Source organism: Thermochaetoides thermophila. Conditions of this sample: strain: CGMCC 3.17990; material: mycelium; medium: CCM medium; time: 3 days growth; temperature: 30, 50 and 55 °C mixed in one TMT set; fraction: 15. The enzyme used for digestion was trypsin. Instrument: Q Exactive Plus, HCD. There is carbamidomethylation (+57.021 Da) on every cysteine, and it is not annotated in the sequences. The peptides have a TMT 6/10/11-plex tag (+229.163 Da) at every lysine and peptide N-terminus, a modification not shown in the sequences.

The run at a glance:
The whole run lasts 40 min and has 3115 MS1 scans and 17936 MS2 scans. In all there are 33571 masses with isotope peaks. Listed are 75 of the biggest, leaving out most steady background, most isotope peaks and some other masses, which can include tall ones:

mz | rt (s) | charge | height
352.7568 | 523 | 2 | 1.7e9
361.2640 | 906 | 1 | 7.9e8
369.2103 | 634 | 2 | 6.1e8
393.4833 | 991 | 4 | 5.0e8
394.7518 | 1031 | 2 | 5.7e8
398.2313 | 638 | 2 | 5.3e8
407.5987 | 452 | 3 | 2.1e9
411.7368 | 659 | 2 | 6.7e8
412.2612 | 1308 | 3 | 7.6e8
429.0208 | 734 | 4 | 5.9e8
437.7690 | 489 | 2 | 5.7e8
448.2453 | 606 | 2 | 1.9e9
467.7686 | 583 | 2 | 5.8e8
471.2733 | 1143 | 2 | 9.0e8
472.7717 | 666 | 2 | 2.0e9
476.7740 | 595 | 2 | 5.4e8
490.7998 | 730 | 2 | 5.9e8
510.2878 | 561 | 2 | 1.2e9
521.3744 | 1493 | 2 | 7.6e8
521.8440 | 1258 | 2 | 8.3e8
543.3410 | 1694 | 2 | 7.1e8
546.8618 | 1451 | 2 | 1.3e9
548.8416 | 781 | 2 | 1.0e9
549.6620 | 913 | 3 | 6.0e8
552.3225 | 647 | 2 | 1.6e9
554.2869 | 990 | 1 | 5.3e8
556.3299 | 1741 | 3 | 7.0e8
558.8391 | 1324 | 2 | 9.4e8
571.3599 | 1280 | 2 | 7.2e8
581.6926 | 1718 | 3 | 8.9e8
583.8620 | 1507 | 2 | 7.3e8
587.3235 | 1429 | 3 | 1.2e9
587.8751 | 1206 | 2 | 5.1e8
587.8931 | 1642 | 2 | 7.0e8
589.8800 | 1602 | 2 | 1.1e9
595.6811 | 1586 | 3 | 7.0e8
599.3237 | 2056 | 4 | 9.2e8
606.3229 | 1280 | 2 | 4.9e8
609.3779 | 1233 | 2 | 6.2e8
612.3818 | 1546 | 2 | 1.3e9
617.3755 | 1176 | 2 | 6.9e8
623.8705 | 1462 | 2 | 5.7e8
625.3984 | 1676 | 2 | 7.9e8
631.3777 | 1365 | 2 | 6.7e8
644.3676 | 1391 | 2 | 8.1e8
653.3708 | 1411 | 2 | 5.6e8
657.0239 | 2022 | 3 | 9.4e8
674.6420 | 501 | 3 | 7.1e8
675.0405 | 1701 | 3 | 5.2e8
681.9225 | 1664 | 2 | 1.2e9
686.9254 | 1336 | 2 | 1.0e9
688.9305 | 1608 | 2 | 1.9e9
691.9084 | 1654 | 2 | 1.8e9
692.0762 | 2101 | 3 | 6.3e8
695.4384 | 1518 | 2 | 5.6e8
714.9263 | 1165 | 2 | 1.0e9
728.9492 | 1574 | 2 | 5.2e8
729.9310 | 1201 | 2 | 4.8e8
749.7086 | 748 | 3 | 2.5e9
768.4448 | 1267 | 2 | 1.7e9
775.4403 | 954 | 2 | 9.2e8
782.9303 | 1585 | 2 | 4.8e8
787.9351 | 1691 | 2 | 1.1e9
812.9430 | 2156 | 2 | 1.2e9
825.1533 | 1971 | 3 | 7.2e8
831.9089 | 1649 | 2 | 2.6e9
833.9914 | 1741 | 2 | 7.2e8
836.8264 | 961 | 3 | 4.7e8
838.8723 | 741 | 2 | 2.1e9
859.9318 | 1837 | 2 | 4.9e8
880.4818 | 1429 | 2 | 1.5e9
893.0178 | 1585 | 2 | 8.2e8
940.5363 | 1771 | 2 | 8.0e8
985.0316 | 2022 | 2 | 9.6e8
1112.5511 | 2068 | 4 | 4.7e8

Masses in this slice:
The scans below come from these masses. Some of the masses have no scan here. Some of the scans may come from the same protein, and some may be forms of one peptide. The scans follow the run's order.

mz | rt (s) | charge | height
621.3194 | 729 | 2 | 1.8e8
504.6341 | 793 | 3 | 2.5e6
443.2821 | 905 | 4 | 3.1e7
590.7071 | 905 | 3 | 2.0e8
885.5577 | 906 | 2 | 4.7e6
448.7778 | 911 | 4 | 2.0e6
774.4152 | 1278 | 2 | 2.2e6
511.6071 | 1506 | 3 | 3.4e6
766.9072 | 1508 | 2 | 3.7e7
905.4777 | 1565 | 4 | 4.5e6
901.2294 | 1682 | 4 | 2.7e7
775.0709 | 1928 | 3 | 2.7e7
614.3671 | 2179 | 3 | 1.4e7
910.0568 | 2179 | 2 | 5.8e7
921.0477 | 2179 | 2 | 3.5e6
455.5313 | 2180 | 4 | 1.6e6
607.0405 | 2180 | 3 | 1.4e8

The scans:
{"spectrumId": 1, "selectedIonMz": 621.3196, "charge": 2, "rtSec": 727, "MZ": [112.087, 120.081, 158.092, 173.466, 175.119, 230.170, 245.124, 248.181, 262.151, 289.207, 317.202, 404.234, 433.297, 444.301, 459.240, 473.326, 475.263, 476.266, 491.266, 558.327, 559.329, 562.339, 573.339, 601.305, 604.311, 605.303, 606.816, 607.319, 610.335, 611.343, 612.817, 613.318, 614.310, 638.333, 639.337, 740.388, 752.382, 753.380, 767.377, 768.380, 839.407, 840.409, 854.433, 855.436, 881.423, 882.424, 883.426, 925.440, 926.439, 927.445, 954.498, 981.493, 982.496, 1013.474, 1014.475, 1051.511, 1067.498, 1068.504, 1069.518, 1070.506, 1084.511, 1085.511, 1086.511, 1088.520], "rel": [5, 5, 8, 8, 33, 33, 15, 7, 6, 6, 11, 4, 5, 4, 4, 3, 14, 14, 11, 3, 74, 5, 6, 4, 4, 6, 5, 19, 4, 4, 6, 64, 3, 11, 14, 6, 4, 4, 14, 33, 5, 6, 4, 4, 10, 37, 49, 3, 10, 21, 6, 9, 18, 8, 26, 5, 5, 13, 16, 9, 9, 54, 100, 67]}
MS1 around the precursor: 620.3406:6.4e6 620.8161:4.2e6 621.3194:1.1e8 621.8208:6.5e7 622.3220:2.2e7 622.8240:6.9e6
Sequence: SSSFENVSR, 99%
Assigned peaks: {"y1 +R": 175.119, "y2 +S": 262.151, "y4 +NV": 475.263, "y8": 925.440, "b1 +S": 317.202, "b2 +S": 404.234, "b3 +S": 491.266, "b4 +F": 638.333, "b5 +E": 767.377, "b6 +N": 881.423, "y1-NH3": 158.092, "y2-NH3": 245.124, "a1": 289.207, "Imm-R-NH3": 112.087, "Imm-F": 120.081, "cleaved tag": 230.170}

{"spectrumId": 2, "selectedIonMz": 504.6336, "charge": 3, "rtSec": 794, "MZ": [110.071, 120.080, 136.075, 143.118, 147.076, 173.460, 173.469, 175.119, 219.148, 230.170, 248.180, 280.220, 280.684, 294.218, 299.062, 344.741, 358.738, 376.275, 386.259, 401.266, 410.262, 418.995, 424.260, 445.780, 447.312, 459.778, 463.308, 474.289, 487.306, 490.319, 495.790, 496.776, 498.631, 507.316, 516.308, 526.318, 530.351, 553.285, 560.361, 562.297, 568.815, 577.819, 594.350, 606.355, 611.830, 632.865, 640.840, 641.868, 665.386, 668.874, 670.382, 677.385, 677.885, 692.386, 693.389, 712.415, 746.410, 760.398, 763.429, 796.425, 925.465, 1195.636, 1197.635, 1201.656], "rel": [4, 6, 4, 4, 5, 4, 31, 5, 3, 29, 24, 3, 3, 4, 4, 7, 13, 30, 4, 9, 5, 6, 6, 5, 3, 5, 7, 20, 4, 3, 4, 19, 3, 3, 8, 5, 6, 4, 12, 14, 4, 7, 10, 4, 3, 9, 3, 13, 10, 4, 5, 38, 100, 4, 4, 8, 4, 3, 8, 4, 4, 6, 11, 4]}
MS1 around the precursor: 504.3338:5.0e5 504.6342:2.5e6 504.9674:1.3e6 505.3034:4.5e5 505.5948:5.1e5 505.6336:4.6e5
Sequence: KEMASMK, 99%
Assigned peaks: {"y1 +K": 376.275, "y2 +M": 507.316, "y3 +S": 594.350, "y4 +A": 665.386, "y5 +M": 796.425, "y6 +E": 925.465, "b1++ +K": 294.218, "b2++ +E": 358.738, "b3++ +M": 424.260, "b4++ +A": 459.778, "b6++ +SM": 568.815, "prec-H2O+++": 498.631, "cleaved tag": 230.170}

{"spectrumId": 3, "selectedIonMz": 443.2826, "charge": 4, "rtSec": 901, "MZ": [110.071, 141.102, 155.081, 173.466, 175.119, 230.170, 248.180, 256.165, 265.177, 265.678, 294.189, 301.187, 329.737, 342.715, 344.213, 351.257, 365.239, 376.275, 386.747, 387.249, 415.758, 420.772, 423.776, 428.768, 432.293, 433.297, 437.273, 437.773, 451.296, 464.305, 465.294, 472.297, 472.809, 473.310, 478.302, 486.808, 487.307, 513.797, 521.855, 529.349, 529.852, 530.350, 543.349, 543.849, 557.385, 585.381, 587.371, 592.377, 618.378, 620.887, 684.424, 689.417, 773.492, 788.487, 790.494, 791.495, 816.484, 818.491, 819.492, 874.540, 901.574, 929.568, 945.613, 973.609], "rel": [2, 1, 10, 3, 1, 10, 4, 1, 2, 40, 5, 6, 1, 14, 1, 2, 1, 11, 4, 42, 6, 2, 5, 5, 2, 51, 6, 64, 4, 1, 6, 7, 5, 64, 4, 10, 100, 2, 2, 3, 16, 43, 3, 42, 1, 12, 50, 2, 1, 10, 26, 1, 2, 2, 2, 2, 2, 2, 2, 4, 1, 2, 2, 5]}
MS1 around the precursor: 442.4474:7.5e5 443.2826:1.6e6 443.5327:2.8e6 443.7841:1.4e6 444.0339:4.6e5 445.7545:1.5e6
Sequence: AKDTVIPGPGK, 99%
Assigned peaks: {"y1 +K": 376.275, "y2 +G": 433.297, "y3 +P": 530.350, "y3++": 265.678, "y4 +G": 587.371, "y4++": 294.189, "y5 +P": 684.424, "y5++": 342.715, "b2++ +AK": 329.737, "b3 +D": 773.492, "b3++": 387.249, "b4 +T": 874.540, "b4++": 437.773, "b5 +V": 973.609, "b5++": 487.307, "b6++ +I": 543.849, "b7++ +P": 592.377, "b8++ +G": 620.887, "b4-H2O++": 428.768, "b5-H2O++": 478.302, "b10-NH3++": 689.417, "a5": 945.613, "internal-PG": 155.081, "cleaved tag": 230.170}

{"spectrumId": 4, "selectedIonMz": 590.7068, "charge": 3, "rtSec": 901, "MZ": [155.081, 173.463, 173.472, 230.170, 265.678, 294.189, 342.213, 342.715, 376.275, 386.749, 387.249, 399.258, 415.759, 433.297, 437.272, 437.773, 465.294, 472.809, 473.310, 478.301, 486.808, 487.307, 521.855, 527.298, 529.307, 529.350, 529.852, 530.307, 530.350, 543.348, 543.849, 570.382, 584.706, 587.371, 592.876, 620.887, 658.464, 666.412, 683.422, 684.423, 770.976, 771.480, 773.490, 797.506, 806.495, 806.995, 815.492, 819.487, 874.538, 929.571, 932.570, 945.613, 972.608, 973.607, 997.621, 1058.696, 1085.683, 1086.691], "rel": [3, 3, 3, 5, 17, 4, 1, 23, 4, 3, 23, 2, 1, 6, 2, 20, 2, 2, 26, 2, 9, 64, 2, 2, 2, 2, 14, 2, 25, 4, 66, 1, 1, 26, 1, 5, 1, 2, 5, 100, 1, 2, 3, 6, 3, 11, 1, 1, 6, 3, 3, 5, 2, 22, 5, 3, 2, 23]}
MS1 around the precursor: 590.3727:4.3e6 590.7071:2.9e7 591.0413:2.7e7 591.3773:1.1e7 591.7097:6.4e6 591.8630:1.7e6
Same neutral mass as scan 3, in a different charge state and at about the same time. The peaks in common include scan 3's y1, y2, y3, y3++, y4, y4++, y5 and y5++.
Sequence: AKDTVIPGPGK, 99%
Assigned peaks: {"y1 +K": 376.275, "y2 +G": 433.297, "y3 +P": 530.350, "y3++": 265.678, "y4 +G": 587.371, "y4++": 294.189, "y5 +P": 684.423, "y5++": 342.715, "y6 +I": 797.506, "y6++": 399.258, "y8 +TV": 997.621, "b2 +AK": 658.464, "b3 +D": 773.490, "b3++": 387.249, "b4 +T": 874.538, "b4++": 437.773, "b5 +V": 973.607, "b5++": 487.307, "b6 +I": 1086.691, "b6++": 543.849, "b8++ +PG": 620.887, "b5-H2O++": 478.301, "a5": 945.613, "a6": 1058.696, "prec-H2O+++": 584.706, "internal-PG": 155.081, "cleaved tag": 230.170}

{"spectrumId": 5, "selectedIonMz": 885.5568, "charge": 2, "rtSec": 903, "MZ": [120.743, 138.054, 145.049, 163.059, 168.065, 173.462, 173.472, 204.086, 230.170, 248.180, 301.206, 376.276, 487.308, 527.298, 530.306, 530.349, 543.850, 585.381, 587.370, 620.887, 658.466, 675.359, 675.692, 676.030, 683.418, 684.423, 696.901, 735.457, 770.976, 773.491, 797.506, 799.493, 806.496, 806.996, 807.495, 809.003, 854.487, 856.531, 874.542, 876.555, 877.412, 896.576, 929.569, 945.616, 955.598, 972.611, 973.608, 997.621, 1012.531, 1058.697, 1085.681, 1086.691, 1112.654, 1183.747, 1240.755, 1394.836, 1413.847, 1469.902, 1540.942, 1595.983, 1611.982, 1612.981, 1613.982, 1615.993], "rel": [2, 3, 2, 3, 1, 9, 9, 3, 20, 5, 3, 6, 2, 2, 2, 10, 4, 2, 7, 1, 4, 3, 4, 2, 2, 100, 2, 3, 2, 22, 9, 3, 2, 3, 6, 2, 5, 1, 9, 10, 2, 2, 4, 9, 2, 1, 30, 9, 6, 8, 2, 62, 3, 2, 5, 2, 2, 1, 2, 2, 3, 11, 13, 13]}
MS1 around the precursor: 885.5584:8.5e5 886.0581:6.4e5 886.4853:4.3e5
Same neutral mass as scan 4, at another charge and at about the same time. Shared peaks include scan 4's b6++, b8++, y1, y3, y4, y5, y6 and y8.
Sequence: AKDTVIPGPGK, 99%
Assigned peaks: {"y1 +K": 376.276, "y3 +PG": 530.349, "y4 +G": 587.370, "y5 +P": 684.423, "y6 +I": 797.506, "y7 +V": 896.576, "y8 +T": 997.621, "y9 +D": 1112.654, "y10 +K": 1469.902, "y10++": 735.457, "b1 +A": 301.206, "b2 +K": 658.466, "b3 +D": 773.491, "b4 +T": 874.542, "b5 +V": 973.608, "b5++": 487.308, "b6 +I": 1086.691, "b6++": 543.850, "b7 +P": 1183.747, "b8 +G": 1240.755, "b8++": 620.887, "b10 +PG": 1394.836, "b4-H2O": 856.531, "b5-H2O": 955.598, "a5": 945.616, "a6": 1058.697, "prec-H2O++": 876.555, "cleaved tag": 230.170}

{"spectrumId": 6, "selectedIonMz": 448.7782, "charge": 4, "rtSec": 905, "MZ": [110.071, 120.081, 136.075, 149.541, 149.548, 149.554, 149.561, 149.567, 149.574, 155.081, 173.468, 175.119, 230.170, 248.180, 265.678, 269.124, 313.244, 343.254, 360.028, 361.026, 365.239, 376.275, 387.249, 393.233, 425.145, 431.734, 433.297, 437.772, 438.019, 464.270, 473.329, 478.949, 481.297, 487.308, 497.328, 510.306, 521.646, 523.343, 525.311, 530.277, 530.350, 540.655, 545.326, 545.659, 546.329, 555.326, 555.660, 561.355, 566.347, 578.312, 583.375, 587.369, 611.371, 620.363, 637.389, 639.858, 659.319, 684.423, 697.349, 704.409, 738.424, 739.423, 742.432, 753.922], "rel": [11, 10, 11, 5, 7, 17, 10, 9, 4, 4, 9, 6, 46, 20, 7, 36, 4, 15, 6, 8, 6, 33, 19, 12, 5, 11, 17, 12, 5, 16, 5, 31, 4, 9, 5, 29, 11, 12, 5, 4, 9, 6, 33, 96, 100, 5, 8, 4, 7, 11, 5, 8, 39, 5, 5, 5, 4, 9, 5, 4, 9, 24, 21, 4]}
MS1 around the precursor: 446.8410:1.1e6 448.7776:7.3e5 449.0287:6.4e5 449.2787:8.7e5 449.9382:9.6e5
Sequence: no confident match

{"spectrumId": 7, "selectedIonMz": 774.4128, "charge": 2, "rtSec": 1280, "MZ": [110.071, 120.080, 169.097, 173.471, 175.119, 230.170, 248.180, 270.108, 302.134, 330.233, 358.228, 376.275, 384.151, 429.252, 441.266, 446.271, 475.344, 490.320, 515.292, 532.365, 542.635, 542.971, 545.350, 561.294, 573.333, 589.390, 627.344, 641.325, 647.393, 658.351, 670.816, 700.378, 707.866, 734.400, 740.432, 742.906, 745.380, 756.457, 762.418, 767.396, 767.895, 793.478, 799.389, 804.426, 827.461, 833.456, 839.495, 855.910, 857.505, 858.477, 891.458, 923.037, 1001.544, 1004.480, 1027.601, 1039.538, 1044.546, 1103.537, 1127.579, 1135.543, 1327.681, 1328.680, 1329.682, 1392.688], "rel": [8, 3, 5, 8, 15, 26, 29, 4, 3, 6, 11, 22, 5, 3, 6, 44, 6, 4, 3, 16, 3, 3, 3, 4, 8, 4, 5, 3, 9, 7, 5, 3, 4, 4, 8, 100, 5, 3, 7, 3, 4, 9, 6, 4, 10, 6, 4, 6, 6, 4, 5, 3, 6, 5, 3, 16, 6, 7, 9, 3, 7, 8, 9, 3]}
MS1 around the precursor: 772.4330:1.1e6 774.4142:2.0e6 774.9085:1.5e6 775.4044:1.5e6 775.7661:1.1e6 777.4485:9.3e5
Sequence: QM(ox)WLSPNGTIR, 98%
Assigned peaks: {"y1 +R": 175.119, "y4 +GTI": 446.271, "b1 +Q": 358.228, "b4 +M(ox)WL": 804.426, "b5 +S": 891.458, "b2-CH4SO": 441.266, "b3-CH4SO": 627.344, "b4-CH4SO": 740.432, "b5-CH4SO": 827.461, "a1": 330.233, "cleaved tag": 230.170}

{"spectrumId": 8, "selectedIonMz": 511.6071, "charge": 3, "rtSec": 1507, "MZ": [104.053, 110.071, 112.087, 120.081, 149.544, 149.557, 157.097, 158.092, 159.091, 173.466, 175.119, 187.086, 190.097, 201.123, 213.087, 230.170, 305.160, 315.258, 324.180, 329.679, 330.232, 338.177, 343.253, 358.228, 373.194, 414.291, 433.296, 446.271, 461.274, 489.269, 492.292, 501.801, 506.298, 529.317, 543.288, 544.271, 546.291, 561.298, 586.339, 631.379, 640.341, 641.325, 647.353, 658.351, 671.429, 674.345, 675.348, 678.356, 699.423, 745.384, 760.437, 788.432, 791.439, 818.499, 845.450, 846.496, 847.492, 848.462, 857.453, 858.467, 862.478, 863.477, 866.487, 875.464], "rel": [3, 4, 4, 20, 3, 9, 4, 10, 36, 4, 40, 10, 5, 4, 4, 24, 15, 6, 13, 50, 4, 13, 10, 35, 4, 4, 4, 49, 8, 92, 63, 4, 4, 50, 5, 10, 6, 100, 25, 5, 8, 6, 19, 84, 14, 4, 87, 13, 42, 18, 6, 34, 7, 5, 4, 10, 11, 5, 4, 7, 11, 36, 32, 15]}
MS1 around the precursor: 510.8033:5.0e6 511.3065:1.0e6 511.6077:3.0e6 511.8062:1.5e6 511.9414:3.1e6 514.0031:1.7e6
Relative to scan 7, this peptide measures about 15.01 Da lighter. Recurring here: scan 7's b1, y1 and y4.
Sequence: QMWLSPN(deam)GTIR, 98%
Assigned peaks: {"y1 +R": 175.119, "y4 +GTI": 446.271, "y5 +N(deam)": 561.298, "y6 +P": 658.351, "y6++": 329.679, "y7 +S": 745.384, "y7++": 373.194, "y8 +L": 858.467, "b1 +Q": 358.228, "b2 +M": 489.269, "b3 +W": 675.348, "b4 +L": 788.432, "b5 +S": 875.464, "y1-NH3": 158.092, "y5-H2O": 543.288, "y5-NH3": 544.271, "y6-H2O": 640.341, "y6-NH3": 641.325, "b5-H2O": 857.453, "a1": 330.232, "a2": 461.274, "a3": 647.353, "a4": 760.437, "internal-LS": 201.123, "internal-PN(deam)": 213.087, "Imm-M": 104.053, "Imm-R-NH3": 112.087, "Imm-W": 159.091, "cleaved tag": 230.170}

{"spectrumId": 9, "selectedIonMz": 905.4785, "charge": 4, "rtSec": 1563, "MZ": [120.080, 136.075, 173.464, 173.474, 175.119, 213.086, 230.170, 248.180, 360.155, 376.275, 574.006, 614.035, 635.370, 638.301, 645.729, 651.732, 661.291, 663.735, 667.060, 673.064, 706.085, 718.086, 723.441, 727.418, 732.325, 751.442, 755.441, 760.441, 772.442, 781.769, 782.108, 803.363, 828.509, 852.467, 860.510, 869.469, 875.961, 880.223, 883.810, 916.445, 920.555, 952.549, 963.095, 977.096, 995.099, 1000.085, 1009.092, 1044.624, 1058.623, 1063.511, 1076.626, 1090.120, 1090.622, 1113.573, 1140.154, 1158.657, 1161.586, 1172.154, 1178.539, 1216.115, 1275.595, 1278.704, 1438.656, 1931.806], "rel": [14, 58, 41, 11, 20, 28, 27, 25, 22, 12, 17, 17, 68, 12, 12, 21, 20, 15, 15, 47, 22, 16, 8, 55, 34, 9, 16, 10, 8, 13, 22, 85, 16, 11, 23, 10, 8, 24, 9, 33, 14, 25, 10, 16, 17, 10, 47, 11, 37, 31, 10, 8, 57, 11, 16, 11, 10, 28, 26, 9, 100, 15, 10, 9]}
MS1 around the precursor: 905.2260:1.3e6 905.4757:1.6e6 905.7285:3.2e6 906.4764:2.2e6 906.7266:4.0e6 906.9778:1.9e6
Sequence: KEM(ox)ASMKPLPSIYYPDFIAANQEDR at M+1, 60% or KEMASM(ox)KPLPSIYYPDFIAANQEDR at M+1, 40%
Assigned peaks for the first candidate: {"y1 +R": 175.119, "y5": 661.291, "y6 +A": 732.325, "y7 +A": 803.363, "y8 +I": 916.445, "y9 +F": 1063.511, "y10 +D": 1178.539, "y11 +P": 1275.595, "y11++": 638.301, "y12 +Y": 1438.656, "b7++": 755.441, "b9++ +PL": 860.510, "b9+++": 574.006, "b11++ +PS": 952.549, "b11+++": 635.370, "b12++ +I": 1009.092, "b12+++": 673.064, "b13++ +Y": 1090.622, "b13+++": 727.418, "b14++ +Y": 1172.154, "b14+++": 781.769, "b16+++ +PD": 852.467, "b12-H2O++": 1000.085, "internal-PD": 213.086, "internal-PDF": 360.155, "Imm-F": 120.080, "Imm-Y": 136.075, "cleaved tag": 230.170, "b14+++ isotope": 782.108}

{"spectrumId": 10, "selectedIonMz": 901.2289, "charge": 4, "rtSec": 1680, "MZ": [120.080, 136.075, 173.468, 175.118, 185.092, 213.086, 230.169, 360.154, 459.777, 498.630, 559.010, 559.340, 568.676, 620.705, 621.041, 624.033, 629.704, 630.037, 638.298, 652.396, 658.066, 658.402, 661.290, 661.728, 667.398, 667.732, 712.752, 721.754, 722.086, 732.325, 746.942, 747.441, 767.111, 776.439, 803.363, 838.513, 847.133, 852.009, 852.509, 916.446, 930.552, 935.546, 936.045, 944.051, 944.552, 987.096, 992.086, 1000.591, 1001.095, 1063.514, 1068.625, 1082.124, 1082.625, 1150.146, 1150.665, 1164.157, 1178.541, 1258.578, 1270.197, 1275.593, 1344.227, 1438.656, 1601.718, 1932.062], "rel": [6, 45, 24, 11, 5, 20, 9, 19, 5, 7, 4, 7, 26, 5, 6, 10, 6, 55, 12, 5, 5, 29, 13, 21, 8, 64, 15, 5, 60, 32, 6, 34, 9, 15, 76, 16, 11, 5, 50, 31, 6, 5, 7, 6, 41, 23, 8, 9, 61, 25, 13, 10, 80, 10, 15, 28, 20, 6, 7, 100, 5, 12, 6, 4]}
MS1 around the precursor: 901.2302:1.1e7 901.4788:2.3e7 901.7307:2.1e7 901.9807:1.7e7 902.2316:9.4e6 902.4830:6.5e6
Sequence: KEMASMKPLPSIYYPDFIAANQEDR, 99%
Assigned peaks: {"y1 +R": 175.118, "y5": 661.290, "y6 +A": 732.325, "y7 +A": 803.363, "y8 +I": 916.446, "y9 +F": 1063.514, "y10 +D": 1178.541, "y11 +P": 1275.593, "y11++": 638.298, "y12 +Y": 1438.656, "y13 +Y": 1601.718, "b4++": 459.777, "b7++ +SMK": 747.441, "b7+++": 498.630, "b9++ +PL": 852.509, "b9+++": 568.676, "b11++ +PS": 944.552, "b11+++": 630.037, "b12++ +I": 1001.095, "b12+++": 667.732, "b13++ +Y": 1082.625, "b13+++": 722.086, "b14++ +Y": 1164.157, "b14+++": 776.439, "b16++ +PD": 1270.197, "b16+++": 847.133, "y11-NH3": 1258.578, "b11-H2O++": 935.546, "b11-NH3++": 936.045, "b12-H2O++": 992.086, "internal-PS": 185.092, "internal-PD": 213.086, "internal-PDF": 360.154, "Imm-F": 120.080, "Imm-Y": 136.075, "cleaved tag": 230.169}

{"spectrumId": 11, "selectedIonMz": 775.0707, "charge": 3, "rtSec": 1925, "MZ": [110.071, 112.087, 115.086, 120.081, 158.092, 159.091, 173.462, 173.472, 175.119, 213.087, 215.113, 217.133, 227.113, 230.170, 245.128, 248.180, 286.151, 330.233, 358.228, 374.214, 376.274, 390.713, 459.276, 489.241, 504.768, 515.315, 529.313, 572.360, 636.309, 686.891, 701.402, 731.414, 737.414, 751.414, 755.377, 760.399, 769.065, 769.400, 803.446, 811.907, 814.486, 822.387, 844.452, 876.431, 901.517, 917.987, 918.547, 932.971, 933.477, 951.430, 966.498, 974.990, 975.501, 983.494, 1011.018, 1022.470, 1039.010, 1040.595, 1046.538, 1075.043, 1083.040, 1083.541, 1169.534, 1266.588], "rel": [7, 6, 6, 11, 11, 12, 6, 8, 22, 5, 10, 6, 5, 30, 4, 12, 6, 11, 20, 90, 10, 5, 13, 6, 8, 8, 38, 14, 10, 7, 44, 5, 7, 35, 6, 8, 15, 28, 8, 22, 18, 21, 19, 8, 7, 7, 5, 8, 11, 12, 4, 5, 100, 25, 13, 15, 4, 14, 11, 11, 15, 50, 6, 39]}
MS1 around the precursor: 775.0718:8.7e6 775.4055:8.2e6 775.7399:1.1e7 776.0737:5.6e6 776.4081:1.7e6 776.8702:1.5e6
Sequence: QTIEISRPFAEWFDAAGR, 99%
Assigned peaks: {"y1 +R": 175.119, "y4 +AAG": 374.214, "y5 +D": 489.241, "y6 +F": 636.309, "y7 +W": 822.387, "y8 +E": 951.430, "y9 +A": 1022.470, "y10 +F": 1169.534, "y11 +P": 1266.588, "y14++ +ISR": 811.907, "y15++ +E": 876.431, "y16++ +I": 932.971, "y17++ +T": 983.494, "b1 +Q": 358.228, "b2 +T": 459.276, "b3 +I": 572.360, "b4 +E": 701.402, "b5 +I": 814.486, "b6 +S": 901.517, "b7++ +R": 529.313, "b10++ +PFA": 686.891, "b11++ +E": 751.414, "b12++ +W": 844.452, "b13++ +F": 917.987, "b14++ +D": 975.501, "b15++ +A": 1011.018, "b16++ +A": 1046.538, "b17++ +G": 1075.043, "y1-NH3": 158.092, "y2-NH3": 215.113, "y3-NH3": 286.151, "b7-NH3": 1040.595, "b14-H2O++": 966.498, "a1": 330.233, "prec-H2O+++": 769.065, "prec-NH3+++": 769.400, "internal-PF-CO": 217.133, "internal-PF": 245.128, "Imm-R-NH3": 112.087, "Imm-F": 120.081, "Imm-W": 159.091, "cleaved tag": 230.170, "y16++ isotope": 933.477}

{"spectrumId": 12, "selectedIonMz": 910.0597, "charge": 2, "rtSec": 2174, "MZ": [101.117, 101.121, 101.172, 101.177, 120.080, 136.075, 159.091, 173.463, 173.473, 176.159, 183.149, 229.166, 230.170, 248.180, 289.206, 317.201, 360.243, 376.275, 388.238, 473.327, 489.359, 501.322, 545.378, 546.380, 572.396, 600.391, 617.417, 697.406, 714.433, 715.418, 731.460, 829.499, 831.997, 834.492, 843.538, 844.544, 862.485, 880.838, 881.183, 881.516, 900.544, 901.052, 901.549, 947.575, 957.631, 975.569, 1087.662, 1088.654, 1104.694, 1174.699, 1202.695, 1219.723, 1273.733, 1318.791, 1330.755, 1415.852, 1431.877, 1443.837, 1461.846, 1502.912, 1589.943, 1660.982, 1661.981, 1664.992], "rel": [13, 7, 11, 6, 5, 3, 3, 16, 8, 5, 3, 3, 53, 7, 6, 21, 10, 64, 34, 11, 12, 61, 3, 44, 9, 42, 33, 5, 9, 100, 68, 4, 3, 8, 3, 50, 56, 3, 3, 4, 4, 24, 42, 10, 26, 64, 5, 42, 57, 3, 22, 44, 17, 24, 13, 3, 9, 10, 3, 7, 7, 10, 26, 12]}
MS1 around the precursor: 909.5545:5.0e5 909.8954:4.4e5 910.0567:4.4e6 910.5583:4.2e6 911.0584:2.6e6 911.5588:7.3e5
Sequence: SALVDFLINAGIK, 99%
Assigned peaks: {"y1 +K": 376.275, "y2 +I": 489.359, "y3 +G": 546.380, "y4 +A": 617.417, "y5 +N": 731.460, "y6 +I": 844.544, "y7 +L": 957.631, "y8 +F": 1104.694, "y9 +D": 1219.723, "y10 +V": 1318.791, "y11 +L": 1431.877, "y12 +A": 1502.912, "b1 +S": 317.201, "b2 +A": 388.238, "b3 +L": 501.322, "b4 +V": 600.391, "b5 +D": 715.418, "b6 +F": 862.485, "b7 +L": 975.569, "b8 +I": 1088.654, "b9 +N": 1202.695, "b10 +A": 1273.733, "b11 +G": 1330.755, "b12 +I": 1443.837, "y5-NH3": 714.433, "y8-NH3": 1087.662, "b5-H2O": 697.406, "a1": 289.206, "a2": 360.243, "a3": 473.327, "a4": 572.396, "a6": 834.492, "a7": 947.575, "a9": 1174.699, "a12": 1415.852, "prec-H2O++": 901.052, "prec-NH3++": 901.549, "Imm-F": 120.080, "cleaved tag": 230.170}

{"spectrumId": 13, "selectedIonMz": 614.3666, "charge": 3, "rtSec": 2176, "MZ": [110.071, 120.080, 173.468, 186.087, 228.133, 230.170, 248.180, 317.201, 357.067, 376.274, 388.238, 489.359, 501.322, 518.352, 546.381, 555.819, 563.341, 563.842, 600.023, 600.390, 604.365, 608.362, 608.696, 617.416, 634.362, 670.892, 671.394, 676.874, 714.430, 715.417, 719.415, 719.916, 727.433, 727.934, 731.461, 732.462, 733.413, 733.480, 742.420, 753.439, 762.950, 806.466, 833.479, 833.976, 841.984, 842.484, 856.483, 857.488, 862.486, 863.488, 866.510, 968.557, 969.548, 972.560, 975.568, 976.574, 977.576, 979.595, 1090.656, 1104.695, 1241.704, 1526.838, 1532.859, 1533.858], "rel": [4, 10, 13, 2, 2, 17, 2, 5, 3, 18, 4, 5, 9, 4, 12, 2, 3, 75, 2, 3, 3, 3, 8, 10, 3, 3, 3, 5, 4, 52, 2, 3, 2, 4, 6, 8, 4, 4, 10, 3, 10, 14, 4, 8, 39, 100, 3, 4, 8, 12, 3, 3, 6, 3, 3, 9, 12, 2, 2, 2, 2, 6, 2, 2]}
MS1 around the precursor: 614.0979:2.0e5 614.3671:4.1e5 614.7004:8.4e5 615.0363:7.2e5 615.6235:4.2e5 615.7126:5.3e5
Sequence: no reliable match

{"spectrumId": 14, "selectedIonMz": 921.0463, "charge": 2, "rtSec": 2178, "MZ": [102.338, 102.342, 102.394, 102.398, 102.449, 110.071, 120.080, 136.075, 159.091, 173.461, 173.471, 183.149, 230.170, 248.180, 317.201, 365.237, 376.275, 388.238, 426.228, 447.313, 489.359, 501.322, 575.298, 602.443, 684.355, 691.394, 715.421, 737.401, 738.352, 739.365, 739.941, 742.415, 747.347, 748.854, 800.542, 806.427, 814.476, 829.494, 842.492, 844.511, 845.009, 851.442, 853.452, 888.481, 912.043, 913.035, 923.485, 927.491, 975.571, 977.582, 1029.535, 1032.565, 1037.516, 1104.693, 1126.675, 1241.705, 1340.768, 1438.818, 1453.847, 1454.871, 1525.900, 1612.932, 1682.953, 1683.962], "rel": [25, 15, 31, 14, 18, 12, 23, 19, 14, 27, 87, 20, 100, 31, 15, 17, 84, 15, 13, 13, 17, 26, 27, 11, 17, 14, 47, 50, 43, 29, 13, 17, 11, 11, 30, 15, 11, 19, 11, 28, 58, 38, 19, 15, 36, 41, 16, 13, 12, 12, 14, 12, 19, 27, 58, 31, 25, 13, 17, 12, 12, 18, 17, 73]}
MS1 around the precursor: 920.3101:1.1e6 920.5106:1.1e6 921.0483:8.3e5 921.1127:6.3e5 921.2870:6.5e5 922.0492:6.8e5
Against scan 12, this peptide measures about 21.97 Da heavier. Recurring here: scan 12's b1, b2, b3, y1, y2 and y8. Shifted by that mass: scan 12's b5 to 737.401, y9 to 1241.705, y10 to 1340.768, y11 to 1453.847.
Sequence: SALVDFLINAGIK + a sodium ion in place of a proton (+21.982 Da) (site open), 90%
Assigned peaks: {"y1 +K": 376.275, "y2 +I": 489.359, "y8": 1104.693, "y9 +D(na)": 1241.705, "y10 +V": 1340.768, "y11 +L": 1453.847, "b1 +S": 317.201, "b2 +A": 388.238, "b3 +L": 501.322, "b5 +VD(na)": 737.401, "prec-H2O++": 912.043, "Imm-F": 120.080, "cleaved tag": 230.170}

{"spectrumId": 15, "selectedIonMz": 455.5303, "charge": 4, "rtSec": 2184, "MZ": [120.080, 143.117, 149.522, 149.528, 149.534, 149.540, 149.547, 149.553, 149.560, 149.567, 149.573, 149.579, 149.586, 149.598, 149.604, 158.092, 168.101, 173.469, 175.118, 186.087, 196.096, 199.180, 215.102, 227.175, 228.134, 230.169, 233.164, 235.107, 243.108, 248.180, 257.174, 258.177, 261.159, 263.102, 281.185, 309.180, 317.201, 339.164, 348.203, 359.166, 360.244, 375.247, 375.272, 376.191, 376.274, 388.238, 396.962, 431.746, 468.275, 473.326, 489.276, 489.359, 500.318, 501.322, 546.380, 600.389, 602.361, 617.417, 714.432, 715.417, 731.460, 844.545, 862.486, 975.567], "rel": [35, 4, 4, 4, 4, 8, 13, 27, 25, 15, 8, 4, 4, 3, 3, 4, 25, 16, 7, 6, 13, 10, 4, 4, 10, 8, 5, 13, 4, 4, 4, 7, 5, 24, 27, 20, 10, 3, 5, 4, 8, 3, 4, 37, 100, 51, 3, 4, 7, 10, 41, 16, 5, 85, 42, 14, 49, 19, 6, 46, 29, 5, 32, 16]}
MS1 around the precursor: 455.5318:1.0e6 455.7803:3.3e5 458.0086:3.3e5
Same neutral mass as scan 12, in a different charge state and at about the same time. Recurring here: that scan's b6, b7, y1, y2, y3, y4, y5 and y6.
Sequence: SALVDFLINAGIK, 99%
Assigned peaks: {"y1 +K": 376.274, "y2 +I": 489.359, "y3 +G": 546.380, "y4 +A": 617.417, "y5 +N": 731.460, "y6 +I": 844.545, "b1 +S": 317.201, "b2 +A": 388.238, "b3 +L": 501.322, "b4 +V": 600.389, "b5 +D": 715.417, "b6 +F": 862.486, "b7 +L": 975.567, "y5-NH3": 714.432, "a2": 360.244, "a3": 473.326, "internal-NA-CO": 158.092, "internal-NA": 186.087, "internal-LI-CO": 199.180, "internal-VD": 215.102, "internal-LI": 227.175, "internal-IN": 228.134, "internal-FL-CO": 233.164, "internal-DF-CO": 235.107, "internal-NAG": 243.108, "internal-FL": 261.159, "internal-DF": 263.102, "Imm-F": 120.080, "cleaved tag": 230.169}

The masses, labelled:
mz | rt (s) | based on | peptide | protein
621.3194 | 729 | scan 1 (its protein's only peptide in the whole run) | SSSFENVSR | Putative GTP-binding protein (G0RXZ2) (rests on one peptide)
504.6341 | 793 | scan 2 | KEMASMK | inositol-3-phosphate synthase (G0SDP4)
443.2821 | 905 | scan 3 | AKDTVIPGPGK | Isocitrate dehydrogenase [NADP] (G0S9K2)
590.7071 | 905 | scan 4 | AKDTVIPGPGK | Isocitrate dehydrogenase [NADP] (G0S9K2)
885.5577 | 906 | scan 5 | AKDTVIPGPGK | Isocitrate dehydrogenase [NADP] (G0S9K2)
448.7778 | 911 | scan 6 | unlabelled | -
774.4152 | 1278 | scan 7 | QM(ox)WLSPNGTIR | Isocitrate dehydrogenase [NADP] (G0S9K2)
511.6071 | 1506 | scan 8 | QMWLSPN(deam)GTIR | Isocitrate dehydrogenase [NADP] (G0S9K2)
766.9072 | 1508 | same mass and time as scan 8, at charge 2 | QMWLSPN(deam)GTIR | Isocitrate dehydrogenase [NADP] (G0S9K2)
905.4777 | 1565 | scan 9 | KEM(ox)ASMKPLPSIYYPDFIAANQEDR at M+1 (site uncertain) | inositol-3-phosphate synthase (G0SDP4)
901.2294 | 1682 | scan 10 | KEMASMKPLPSIYYPDFIAANQEDR | inositol-3-phosphate synthase (G0SDP4)
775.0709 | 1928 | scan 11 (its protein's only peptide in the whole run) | QTIEISRPFAEWFDAAGR | Signal peptidase complex subunit 2 (G0S091) (rests on one peptide)
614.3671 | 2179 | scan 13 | unlabelled | -
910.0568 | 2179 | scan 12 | SALVDFLINAGIK | inositol-3-phosphate synthase (G0SDP4)
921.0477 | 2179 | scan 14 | SALVDFLINAGIK, carrying a sodium ion in place of a proton (+21.982 Da) at an undetermined site | inositol-3-phosphate synthase (G0SDP4)
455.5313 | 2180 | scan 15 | SALVDFLINAGIK | inositol-3-phosphate synthase (G0SDP4)
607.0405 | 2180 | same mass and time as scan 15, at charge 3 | SALVDFLINAGIK | inositol-3-phosphate synthase (G0SDP4)

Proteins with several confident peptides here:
- Scans 2, 9, 10, 12, 14 and 15: 3 peptides of inositol-3-phosphate synthase (CTHT_0052500, G0SDP4, Chaetomium thermophilum). These scans cover residues 203-227 and 352-364 of its 552 residues.
- Scans 3, 4, 5, 7 and 8: 2 peptides of Isocitrate dehydrogenase [NADP] (CTHT_0046180, G0S9K2, Chaetomium thermophilum). These scans cover residues 159-169 and 210-220 of its 482 residues.